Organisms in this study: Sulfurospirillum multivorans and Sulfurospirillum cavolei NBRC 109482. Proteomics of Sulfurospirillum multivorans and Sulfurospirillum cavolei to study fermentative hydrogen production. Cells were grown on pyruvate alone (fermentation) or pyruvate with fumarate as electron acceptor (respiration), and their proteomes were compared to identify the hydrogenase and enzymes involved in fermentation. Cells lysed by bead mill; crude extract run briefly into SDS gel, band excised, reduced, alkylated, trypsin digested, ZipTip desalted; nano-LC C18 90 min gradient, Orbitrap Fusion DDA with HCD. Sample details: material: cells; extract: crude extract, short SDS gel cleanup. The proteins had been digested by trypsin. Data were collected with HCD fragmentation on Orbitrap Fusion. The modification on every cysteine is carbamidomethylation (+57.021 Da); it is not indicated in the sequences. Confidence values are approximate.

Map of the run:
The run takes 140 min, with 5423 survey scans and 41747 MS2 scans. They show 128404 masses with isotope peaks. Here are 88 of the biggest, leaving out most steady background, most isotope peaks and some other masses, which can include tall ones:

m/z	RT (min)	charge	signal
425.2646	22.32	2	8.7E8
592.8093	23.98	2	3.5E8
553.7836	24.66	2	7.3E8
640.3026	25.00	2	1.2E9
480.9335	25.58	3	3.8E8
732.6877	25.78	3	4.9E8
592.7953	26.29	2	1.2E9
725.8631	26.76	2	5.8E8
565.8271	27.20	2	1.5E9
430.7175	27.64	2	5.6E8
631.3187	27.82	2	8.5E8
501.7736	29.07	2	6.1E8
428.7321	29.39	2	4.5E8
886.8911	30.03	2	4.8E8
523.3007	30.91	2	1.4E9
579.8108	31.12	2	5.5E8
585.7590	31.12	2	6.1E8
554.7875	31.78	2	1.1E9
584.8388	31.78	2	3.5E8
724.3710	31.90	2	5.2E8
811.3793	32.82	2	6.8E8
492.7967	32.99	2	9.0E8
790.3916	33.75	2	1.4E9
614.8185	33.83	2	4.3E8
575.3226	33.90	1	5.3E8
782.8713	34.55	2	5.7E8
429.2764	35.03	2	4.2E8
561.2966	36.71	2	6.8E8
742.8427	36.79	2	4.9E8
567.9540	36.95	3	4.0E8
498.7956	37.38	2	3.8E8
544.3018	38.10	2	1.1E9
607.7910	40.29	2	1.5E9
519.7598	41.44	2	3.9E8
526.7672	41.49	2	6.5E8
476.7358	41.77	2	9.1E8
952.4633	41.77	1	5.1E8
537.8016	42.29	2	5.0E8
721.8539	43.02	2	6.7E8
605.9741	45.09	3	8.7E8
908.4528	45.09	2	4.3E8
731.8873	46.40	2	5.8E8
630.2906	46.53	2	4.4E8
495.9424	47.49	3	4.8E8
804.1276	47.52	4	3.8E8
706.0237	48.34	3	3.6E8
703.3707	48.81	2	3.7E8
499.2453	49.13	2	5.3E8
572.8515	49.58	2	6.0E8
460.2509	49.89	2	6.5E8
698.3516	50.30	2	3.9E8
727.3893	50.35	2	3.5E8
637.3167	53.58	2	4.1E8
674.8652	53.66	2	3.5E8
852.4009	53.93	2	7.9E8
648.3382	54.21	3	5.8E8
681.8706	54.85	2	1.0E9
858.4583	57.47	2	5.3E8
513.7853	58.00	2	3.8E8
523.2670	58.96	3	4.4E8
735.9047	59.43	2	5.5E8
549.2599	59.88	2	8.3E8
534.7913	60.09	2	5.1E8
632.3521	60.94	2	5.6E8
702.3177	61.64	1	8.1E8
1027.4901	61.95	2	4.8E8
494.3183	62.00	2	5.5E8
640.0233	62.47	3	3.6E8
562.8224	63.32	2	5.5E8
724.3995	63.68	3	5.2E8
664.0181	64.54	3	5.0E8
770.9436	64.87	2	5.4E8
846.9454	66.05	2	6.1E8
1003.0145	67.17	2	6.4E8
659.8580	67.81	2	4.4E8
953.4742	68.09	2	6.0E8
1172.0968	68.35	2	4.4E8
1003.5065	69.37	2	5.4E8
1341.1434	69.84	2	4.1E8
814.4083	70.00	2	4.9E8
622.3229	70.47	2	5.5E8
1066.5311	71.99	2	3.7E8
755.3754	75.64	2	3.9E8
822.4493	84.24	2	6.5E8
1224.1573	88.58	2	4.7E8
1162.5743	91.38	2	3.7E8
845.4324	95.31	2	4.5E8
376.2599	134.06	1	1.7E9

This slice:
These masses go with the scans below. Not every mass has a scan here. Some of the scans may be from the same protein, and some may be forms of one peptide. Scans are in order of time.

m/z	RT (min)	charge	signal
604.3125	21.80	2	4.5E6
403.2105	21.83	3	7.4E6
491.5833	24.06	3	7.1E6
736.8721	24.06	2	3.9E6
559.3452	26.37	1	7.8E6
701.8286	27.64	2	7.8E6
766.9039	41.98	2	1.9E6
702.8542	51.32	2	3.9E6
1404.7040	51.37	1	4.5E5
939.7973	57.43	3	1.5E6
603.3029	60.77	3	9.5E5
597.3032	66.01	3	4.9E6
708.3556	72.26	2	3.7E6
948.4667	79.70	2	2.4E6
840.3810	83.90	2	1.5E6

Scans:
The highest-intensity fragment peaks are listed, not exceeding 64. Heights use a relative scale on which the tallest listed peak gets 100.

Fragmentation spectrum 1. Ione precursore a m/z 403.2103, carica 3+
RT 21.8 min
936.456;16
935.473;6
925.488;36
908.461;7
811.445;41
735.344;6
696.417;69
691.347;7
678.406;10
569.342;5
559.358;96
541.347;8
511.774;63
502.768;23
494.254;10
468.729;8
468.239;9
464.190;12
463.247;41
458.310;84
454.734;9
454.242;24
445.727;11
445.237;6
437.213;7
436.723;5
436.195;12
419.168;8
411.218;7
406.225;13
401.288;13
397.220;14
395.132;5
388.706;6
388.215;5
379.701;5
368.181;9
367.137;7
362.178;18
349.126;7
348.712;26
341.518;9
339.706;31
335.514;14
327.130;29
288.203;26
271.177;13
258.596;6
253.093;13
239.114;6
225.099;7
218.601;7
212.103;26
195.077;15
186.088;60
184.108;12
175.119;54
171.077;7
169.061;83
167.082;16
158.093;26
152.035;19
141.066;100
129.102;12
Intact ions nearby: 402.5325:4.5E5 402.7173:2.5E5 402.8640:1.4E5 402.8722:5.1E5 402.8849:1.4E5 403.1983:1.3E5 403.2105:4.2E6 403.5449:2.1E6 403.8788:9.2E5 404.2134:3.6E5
Best candidate: ANPNDHTGIIR (prob. 99%)
From: Ribonucleoside-diphosphate reductase (nrdA, A0AA86AKR6)
Identified fragments: 158.093 [a2], 169.061 [b2-NH3], 175.119 [y1], 184.108 [int. NP-CO], 186.088 [b2], 212.103 [int. NP], 225.099 [int. DH-CO], 239.114 [int. HT], 253.093 [int. DH], 271.177 [y2-NH3], 288.203 [y2], 327.130 [int. PND], 339.706 [y6-H2O(2+)], 341.518 [y9(3+)], 348.712 [y6(2+)], 367.137 [int. NDH], 397.220 [y7-H2O(2+)], 401.288 [y3], 406.225 [y7(2+)], 454.242 [y8-H2O(2+)], 454.734 [y8-NH3(2+)], 458.310 [y4], 463.247 [y8(2+)], 464.190 [int. PNDH], 502.768 [y9-H2O(2+)], 511.774 [y9(2+)], 541.347 [y5-H2O], 559.358 [y5], 678.406 [y6-H2O], 696.417 [y6], 811.445 [y7], 908.461 [y8-NH3], 925.488 [y8]

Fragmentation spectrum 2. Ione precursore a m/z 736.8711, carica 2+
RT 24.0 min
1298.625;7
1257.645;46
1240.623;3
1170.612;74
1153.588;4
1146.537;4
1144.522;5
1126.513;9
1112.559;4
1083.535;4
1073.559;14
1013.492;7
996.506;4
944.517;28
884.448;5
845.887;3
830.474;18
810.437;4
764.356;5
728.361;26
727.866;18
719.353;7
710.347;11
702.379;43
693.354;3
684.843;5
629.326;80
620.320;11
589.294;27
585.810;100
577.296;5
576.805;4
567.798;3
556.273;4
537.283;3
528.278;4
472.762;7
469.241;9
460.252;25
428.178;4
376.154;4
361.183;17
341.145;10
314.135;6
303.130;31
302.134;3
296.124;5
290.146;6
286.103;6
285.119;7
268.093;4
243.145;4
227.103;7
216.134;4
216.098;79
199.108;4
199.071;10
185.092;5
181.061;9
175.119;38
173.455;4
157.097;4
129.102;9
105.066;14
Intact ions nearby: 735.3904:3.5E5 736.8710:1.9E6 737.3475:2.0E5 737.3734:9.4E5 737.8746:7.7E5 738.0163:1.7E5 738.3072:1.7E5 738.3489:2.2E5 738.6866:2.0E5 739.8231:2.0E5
Best candidate: SQSPENKLEVADR (prob. 99%)
From: Ribonucleoside-diphosphate reductase (nrdA, A0AA86AKR6)
Identified fragments: 157.097 [int. SP-CO], 175.119 [y1], 185.092 [int. SP], 199.071 [b2-NH3], 199.108 [int. PE-CO], 216.098 [b2], 227.103 [int. PE], 243.145 [int. NK], 285.119 [b3-H2O], 286.103 [b3-NH3], 290.146 [y2], 296.124 [int. SPE-H2O], 303.130 [b3], 314.135 [int. SPE], 341.145 [int. PEN], 361.183 [y3], 428.178 [int. SPEN], 460.252 [y4], 469.241 [int. PENK], 472.762 [y8(2+)], 528.278 [y9-H2O(2+)], 537.283 [y9(2+)], 576.805 [y10-H2O(2+)], 577.296 [y10-NH3(2+)], 585.810 [y10(2+)], 589.294 [y5], 620.320 [y11-H2O(2+)], 629.326 [y11(2+)], 684.843 [y12-NH3(2+)], 693.354 [y12(2+)], 702.379 [y6], 727.866 [precursor-H2O(2+)], 728.361 [precursor-NH3(2+)], 830.474 [y7], 884.448 [b8], 944.517 [y8], 1013.492 [b9], 1073.559 [y9], 1112.559 [b10], 1153.588 [y10-NH3], 1170.612 [y10], 1240.623 [y11-NH3], 1257.645 [y11], 1298.625 [b12]

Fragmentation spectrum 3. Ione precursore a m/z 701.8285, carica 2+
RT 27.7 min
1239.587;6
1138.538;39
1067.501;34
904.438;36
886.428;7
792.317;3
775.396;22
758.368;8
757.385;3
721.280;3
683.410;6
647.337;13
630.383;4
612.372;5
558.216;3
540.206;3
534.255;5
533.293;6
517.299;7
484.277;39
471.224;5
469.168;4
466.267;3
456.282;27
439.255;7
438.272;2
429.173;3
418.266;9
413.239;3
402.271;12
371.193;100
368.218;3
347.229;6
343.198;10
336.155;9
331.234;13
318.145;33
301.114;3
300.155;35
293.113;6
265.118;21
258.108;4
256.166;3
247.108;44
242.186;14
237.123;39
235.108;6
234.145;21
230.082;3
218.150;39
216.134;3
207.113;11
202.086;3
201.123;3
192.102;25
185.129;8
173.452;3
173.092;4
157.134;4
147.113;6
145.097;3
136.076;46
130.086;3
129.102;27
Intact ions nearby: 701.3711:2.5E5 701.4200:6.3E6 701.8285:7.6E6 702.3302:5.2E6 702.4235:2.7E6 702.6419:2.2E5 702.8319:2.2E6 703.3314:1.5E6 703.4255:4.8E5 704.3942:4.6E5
Best candidate: YTAYEQNDAISK (prob. 99%)
From: Ribonucleoside-diphosphate reductase (nrdA, A0AA86AKR6)
Identified fragments: 129.102 [y1-H2O], 130.086 [y1-NH3], 136.076 [Y immonium], 145.097 [int. TA-CO], 147.113 [y1], 157.134 [int. AI-CO], 173.092 [int. TA], 185.129 [int. AI], 201.123 [int. IS], 207.113 [int. AY-CO], 216.134 [y2-H2O], 234.145 [y2], 235.108 [int. AY], 237.123 [a2], 247.108 [b2-H2O], 258.108 [int. EQ], 265.118 [b2], 293.113 [int. YE], 300.155 [int. DAI], 301.114 [int. NDA], 318.145 [b3-H2O], 336.155 [b3], 347.229 [y3], 418.266 [y4], 429.173 [int. QNDA], 533.293 [y5], 534.255 [y9(2+)], 647.337 [y6], 757.385 [y7-H2O], 758.368 [y7-NH3], 775.396 [y7], 886.428 [y8-H2O], 904.438 [y8], 1067.501 [y9], 1138.538 [y10], 1239.587 [y11]

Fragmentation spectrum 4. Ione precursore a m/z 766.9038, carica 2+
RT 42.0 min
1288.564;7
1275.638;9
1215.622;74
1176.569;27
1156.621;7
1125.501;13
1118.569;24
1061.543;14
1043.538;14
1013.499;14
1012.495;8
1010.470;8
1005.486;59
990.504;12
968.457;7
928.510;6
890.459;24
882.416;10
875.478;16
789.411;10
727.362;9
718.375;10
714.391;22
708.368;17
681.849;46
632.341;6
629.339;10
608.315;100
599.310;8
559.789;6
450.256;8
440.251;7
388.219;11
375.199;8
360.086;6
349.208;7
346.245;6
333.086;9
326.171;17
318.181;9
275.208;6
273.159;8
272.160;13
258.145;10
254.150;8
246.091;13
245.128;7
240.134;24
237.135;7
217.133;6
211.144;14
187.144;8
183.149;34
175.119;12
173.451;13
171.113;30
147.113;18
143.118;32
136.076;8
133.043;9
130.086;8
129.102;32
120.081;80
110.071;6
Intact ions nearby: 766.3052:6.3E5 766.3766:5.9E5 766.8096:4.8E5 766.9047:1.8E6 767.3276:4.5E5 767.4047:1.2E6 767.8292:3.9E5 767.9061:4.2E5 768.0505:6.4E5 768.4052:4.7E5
Best candidate: GIFPIDTANEEAKK (prob. 99%)
From: Ribonucleoside-diphosphate reductase (nrdA, A0AA86AKR6)
Identified fragments: 120.081 [F immonium], 129.102 [y1-H2O], 130.086 [y1-NH3], 143.118 [a2], 147.113 [y1], 171.113 [b2], 183.149 [int. PI-CO], 211.144 [int. PI], 217.133 [int. FP-CO], 245.128 [int. FP], 275.208 [y2], 318.181 [b3], 326.171 [int. PID], 346.245 [y3], 559.789 [y10(2+)], 599.310 [y11-H2O(2+)], 608.315 [y11(2+)], 681.849 [y12(2+)], 718.375 [y6], 789.411 [y7], 890.459 [y8], 1005.486 [y9], 1118.569 [y10], 1215.622 [y11]

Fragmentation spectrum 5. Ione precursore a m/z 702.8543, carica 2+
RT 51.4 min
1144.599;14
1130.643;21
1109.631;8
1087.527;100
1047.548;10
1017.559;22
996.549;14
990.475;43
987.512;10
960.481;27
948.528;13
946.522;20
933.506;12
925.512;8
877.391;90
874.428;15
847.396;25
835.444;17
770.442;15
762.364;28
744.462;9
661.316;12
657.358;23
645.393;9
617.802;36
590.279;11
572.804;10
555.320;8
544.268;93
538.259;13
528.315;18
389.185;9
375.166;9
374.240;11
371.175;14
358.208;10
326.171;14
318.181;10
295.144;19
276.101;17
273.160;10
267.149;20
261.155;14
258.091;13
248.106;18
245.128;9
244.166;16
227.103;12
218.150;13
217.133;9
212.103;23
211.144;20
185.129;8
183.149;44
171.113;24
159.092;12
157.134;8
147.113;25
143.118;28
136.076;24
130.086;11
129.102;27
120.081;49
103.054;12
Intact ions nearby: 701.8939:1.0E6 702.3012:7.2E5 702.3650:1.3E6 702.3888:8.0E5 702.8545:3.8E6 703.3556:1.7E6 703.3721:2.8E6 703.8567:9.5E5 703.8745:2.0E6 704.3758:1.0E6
Relative to scan 4, the neutral mass is about 128.10 Da lighter. Shared peaks include scan 4's b2, b3 and y1. Moved by the same mass: scan 4's y3 to 218.150 (y2 here), y6 to 590.279 (y5 here), y7 to 661.316 (y6 here), y8 to 762.364 (y7 here), y9 to 877.391 (y8 here).
Best candidate: GIFPIDTANEEAK (prob. 99%)
From: Ribonucleoside-diphosphate reductase (nrdA, A0AA86AKR6)
Identified fragments: 120.081 [F immonium], 129.102 [y1-H2O], 130.086 [y1-NH3], 143.118 [a2], 147.113 [y1], 171.113 [b2], 183.149 [int. PI-CO], 211.144 [int. PI], 217.133 [int. FP-CO], 218.150 [y2], 245.128 [int. FP], 318.181 [b3], 326.171 [int. PID], 528.315 [b5], 544.268 [y10(2+)], 590.279 [y5], 617.802 [y11(2+)], 661.316 [y6], 762.364 [y7], 877.391 [y8], 990.475 [y9], 1087.527 [y10]
Probable second peptide in the scan: KPHEEPELPNYLEGINPK, 3+, precursor 702.03. Ions: 244.166 [y2], 358.208 [y3], 657.358 [y6], 770.442 [y7], 847.396 [b7], 933.506 [y8], 960.481 [b8], 1047.548 [y9], 1144.599 [y10]

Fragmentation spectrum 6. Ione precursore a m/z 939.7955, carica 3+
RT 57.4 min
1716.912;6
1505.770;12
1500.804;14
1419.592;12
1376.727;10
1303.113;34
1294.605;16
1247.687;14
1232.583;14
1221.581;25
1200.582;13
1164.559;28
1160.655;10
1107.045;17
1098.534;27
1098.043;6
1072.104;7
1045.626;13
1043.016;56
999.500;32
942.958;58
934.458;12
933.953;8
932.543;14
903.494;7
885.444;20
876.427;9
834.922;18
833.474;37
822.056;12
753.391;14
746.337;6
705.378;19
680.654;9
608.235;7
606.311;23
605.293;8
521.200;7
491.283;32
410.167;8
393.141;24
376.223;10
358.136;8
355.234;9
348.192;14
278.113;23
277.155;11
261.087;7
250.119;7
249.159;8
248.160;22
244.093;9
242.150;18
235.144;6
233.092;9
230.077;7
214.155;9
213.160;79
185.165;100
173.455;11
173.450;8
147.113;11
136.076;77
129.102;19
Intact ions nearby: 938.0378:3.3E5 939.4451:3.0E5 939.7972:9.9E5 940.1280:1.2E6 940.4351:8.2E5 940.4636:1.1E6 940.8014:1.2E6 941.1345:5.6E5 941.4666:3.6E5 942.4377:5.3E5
Best candidate: IVYNDQSIDTYEESDLVKVDSGVTK (prob. 99%)
From: Ribonucleoside-diphosphate reductase (nrdA, A0AA86AKR6)
Identified fragments: 129.102 [y1-H2O], 136.076 [Y immonium], 147.113 [y1], 185.165 [a2], 213.160 [b2], 230.077 [int. ND], 244.093 [int. DQ], 248.160 [y2], 250.119 [int. YN-CO], 278.113 [int. YN], 358.136 [int. NDQ], 376.223 [b3], 393.141 [int. YND], 491.283 [y5], 521.200 [int. YNDQ], 605.293 [b5], 606.311 [y6], 705.378 [y7], 753.391 [y14(2+)], 833.474 [y8], 834.922 [y15(2+)], 885.444 [y16(2+)], 932.543 [y9], 933.953 [y17-H2O(2+)], 934.458 [y17-H2O(2+) M+1], 942.958 [y17(2+)], 999.500 [y18(2+)], 1043.016 [y19(2+)], 1045.626 [y10], 1098.534 [y20-NH3(2+)], 1107.045 [y20(2+)], 1160.655 [y11], 1164.559 [y21(2+)], 1221.581 [y22(2+)], 1247.687 [y12], 1294.605 [b11-H2O], 1303.113 [y23(2+)], 1376.727 [y13], 1505.770 [y14]

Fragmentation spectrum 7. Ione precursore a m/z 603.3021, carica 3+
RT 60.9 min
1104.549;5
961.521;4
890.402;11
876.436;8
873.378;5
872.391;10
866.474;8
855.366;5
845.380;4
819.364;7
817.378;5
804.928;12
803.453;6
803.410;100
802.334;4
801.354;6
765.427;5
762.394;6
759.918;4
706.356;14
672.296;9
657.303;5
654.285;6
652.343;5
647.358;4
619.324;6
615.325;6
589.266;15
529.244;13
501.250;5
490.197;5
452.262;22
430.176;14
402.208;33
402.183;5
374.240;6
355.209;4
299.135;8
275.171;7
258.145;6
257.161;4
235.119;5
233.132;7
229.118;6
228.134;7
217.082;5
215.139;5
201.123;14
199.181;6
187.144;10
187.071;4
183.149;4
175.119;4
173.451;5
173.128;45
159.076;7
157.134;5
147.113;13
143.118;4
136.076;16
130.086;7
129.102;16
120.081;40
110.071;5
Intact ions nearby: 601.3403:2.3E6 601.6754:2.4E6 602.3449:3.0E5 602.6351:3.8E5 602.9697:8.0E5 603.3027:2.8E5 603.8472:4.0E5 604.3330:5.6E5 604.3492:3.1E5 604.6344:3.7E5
Best candidate: M[+15.9949]LDNVIDLNFYPHAK selected as M+2 (prob. 99%)
From: Ribonucleoside-diphosphate reductase (nrdA, A0AA86AKR6)
Identified fragments: 110.071 [H immonium], 120.081 [F immonium], 129.102 [y1-H2O], 130.086 [y1-NH3], 136.076 [Y immonium], 147.113 [y1], 201.123 [y2-NH3], 233.132 [a2], 355.209 [y3], 452.262 [y4], 490.197 [b4], 589.266 [b5], 615.325 [y5], 762.394 [y6], 817.378 [b7], 876.436 [y7], 1104.549 [y9]

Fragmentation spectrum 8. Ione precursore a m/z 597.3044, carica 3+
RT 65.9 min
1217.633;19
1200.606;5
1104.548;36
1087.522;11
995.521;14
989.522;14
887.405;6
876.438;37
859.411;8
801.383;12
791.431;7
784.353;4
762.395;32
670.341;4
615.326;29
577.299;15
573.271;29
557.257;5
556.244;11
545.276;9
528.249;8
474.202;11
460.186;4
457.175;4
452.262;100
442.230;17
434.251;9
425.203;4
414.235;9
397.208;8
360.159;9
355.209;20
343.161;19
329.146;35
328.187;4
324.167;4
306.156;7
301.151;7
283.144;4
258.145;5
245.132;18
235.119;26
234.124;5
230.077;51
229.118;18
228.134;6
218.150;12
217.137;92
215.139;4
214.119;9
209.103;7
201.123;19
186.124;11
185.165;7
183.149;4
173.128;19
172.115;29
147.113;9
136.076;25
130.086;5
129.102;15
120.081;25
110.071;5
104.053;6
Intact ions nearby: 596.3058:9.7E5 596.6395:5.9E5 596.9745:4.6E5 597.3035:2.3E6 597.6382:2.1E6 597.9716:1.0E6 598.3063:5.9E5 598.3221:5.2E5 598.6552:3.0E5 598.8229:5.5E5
Best candidate: MLDNVIDLNFYPHAK (prob. 99%)
From: Ribonucleoside-diphosphate reductase (nrdA, A0AA86AKR6)
Identified fragments: 104.053 [M immonium], 110.071 [H immonium], 120.081 [F immonium], 129.102 [y1-H2O], 130.086 [y1-NH3], 136.076 [Y immonium], 147.113 [y1], 186.124 [int. NV-CO], 201.123 [y2-NH3], 209.103 [int. HA], 214.119 [int. NV], 217.137 [a2], 218.150 [y2], 228.134 [int. LN], 229.118 [int. LD], 230.077 [int. DN], 235.119 [int. PH], 245.132 [b2], 306.156 [int. PHA], 328.187 [int. VID], 329.146 [int. DNV], 343.161 [int. LDN], 355.209 [y3], 360.159 [b3], 434.251 [y4-H2O], 442.230 [int. LDNV], 452.262 [y4], 457.175 [b4-NH3], 474.202 [b4], 545.276 [a5], 556.244 [b5-NH3], 573.271 [b5], 615.326 [y5], 762.395 [y6], 784.353 [b7-NH3], 801.383 [b7], 859.411 [y7-NH3], 876.438 [y7], 989.522 [y8], 1087.522 [y9-NH3], 1104.548 [y9], 1200.606 [y10-NH3], 1217.633 [y10]

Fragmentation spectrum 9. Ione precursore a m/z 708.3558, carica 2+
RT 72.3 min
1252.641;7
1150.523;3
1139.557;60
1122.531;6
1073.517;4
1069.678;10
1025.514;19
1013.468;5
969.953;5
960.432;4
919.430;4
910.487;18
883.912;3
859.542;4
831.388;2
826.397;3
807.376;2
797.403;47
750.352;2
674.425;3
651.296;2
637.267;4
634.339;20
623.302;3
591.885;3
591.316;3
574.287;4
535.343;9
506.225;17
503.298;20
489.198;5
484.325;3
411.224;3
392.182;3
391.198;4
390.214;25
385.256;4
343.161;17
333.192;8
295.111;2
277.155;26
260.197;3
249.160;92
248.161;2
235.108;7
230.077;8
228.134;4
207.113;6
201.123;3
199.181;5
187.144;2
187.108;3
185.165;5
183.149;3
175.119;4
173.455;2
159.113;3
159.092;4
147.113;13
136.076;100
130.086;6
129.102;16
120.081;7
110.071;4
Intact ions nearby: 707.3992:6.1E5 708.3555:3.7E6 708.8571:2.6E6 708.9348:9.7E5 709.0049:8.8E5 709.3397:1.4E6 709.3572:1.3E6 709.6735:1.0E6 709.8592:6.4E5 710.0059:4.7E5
Best candidate: YLNDIYMLGWK (prob. 99%)
From: Ribonucleoside-diphosphate reductase (nrdA, A0AA86AKR6)
Identified fragments: 129.102 [y1-H2O], 130.086 [y1-NH3], 136.076 [Y immonium], 147.113 [y1], 159.092 [W immonium], 228.134 [int. LN], 230.077 [int. ND], 249.160 [a2], 277.155 [b2], 295.111 [int. YM], 333.192 [y2], 343.161 [int. LND], 390.214 [y3], 391.198 [b3], 392.182 [int. DIY], 489.198 [b4-NH3], 503.298 [y4], 506.225 [b4], 634.339 [y5], 797.403 [y6], 910.487 [y7], 1025.514 [y8], 1122.531 [y9-NH3], 1139.557 [y9], 1252.641 [y10]

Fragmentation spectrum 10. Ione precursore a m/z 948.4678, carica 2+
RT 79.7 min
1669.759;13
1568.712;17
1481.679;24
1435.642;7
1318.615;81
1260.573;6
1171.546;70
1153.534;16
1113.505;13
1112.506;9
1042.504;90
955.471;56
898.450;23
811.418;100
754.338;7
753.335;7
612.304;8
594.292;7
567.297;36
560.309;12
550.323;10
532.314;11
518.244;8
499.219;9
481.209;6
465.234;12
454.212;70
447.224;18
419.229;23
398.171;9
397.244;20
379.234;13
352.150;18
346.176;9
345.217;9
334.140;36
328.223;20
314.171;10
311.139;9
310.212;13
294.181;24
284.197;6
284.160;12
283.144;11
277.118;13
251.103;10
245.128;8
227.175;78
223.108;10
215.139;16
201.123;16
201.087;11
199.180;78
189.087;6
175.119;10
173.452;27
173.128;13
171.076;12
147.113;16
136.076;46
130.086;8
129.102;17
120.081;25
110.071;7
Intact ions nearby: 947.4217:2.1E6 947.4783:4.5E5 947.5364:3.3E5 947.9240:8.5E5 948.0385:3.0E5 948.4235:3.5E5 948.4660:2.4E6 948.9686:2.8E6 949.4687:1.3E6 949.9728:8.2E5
Best candidate: ILTSYFESGSPFLCFK (prob. 99%)
From: Ribonucleoside-diphosphate reductase (nrdA, A0AA86AKR6)
Identified fragments: 120.081 [F immonium], 129.102 [y1-H2O], 130.086 [y1-NH3], 136.076 [Y immonium], 147.113 [y1], 171.076 [int. TS-H2O], 189.087 [int. TS], 199.180 [a2], 215.139 [int. LT], 223.108 [int. SY-CO], 227.175 [b2], 245.128 [int. PF], 251.103 [int. SY], 277.118 [int. FE], 283.144 [int. YF-CO], 294.181 [y2], 310.212 [b3-H2O], 311.139 [int. YF], 328.223 [b3], 334.140 [int. TSY-H2O], 352.150 [int. TSY], 397.244 [b4-H2O], 398.171 [int. SYF], 454.212 [y3], 465.234 [int. LTSY], 499.219 [int. TSYF], 518.244 [int. PFLC], 560.309 [b5-H2O], 567.297 [y4], 811.418 [y6], 898.450 [y7], 955.471 [y8], 1042.504 [y9], 1153.534 [y10-H2O], 1171.546 [y10], 1318.615 [y11], 1481.679 [y12], 1568.712 [y13], 1669.759 [y14]

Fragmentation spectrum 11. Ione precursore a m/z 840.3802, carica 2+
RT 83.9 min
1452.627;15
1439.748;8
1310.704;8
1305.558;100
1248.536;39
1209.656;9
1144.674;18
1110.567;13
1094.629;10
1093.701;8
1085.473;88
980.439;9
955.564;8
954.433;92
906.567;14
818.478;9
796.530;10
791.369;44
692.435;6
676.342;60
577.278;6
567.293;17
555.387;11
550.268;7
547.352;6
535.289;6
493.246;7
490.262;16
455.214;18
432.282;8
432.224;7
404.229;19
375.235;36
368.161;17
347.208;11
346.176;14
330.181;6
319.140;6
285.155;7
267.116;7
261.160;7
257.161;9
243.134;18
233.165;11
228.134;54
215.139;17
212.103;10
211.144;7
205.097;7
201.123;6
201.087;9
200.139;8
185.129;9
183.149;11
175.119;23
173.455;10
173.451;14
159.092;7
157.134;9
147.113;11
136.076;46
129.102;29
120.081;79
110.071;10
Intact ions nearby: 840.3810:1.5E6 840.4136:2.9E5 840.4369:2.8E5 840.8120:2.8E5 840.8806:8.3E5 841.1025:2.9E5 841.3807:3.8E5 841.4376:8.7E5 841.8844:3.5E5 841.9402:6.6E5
Best candidate: GGLFGYMYDWDSLR (prob. 99%)
From: Ribonucleoside-diphosphate reductase (nrdA, A0AA86AKR6)
Identified fragments: 120.081 [F immonium], 136.076 [Y immonium], 159.092 [W immonium], 175.119 [y1], 200.139 [a3], 201.123 [int. SL], 205.097 [int. FG], 228.134 [b3], 233.165 [int. LF-CO], 261.160 [int. LF], 368.161 [int. FGY], 375.235 [y3], 404.229 [a5], 432.224 [b5], 490.262 [y4], 577.278 [b6-H2O], 676.342 [y5], 791.369 [y6], 954.433 [y7], 1085.473 [y8], 1248.536 [y9], 1305.558 [y10], 1452.627 [y11]

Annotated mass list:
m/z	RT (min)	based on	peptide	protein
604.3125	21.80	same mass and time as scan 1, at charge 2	ANPNDHTGIIR	nrdA
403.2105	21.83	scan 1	ANPNDHTGIIR	nrdA
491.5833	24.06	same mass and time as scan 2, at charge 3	SQSPENKLEVADR	nrdA
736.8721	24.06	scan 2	SQSPENKLEVADR	nrdA
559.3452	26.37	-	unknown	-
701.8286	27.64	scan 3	YTAYEQNDAISK	nrdA
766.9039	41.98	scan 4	GIFPIDTANEEAKK	nrdA
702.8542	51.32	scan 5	GIFPIDTANEEAK	nrdA
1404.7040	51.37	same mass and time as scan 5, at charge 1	GIFPIDTANEEAK	nrdA
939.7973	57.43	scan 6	IVYNDQSIDTYEESDLVKVDSGVTK	nrdA
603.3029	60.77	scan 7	M[+15.9949]LDNVIDLNFYPHAK selected as M+2	nrdA
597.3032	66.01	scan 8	MLDNVIDLNFYPHAK	nrdA
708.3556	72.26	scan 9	YLNDIYMLGWK	nrdA
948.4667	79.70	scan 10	ILTSYFESGSPFLCFK	nrdA
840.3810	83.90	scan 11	GGLFGYMYDWDSLR	nrdA

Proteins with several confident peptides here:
- Scans 1, 2, 3, 4, 5, 6, 7, 8, 9, 10 and 11: 10 peptides of Ribonucleoside-diphosphate reductase (nrdA, A0AA86AKR6). These scans cover residues 367-378, 390-405, 411-421, 442-466, 523-537, 611-624, 629-642, 747-757 and 768-780 of its 788 residues.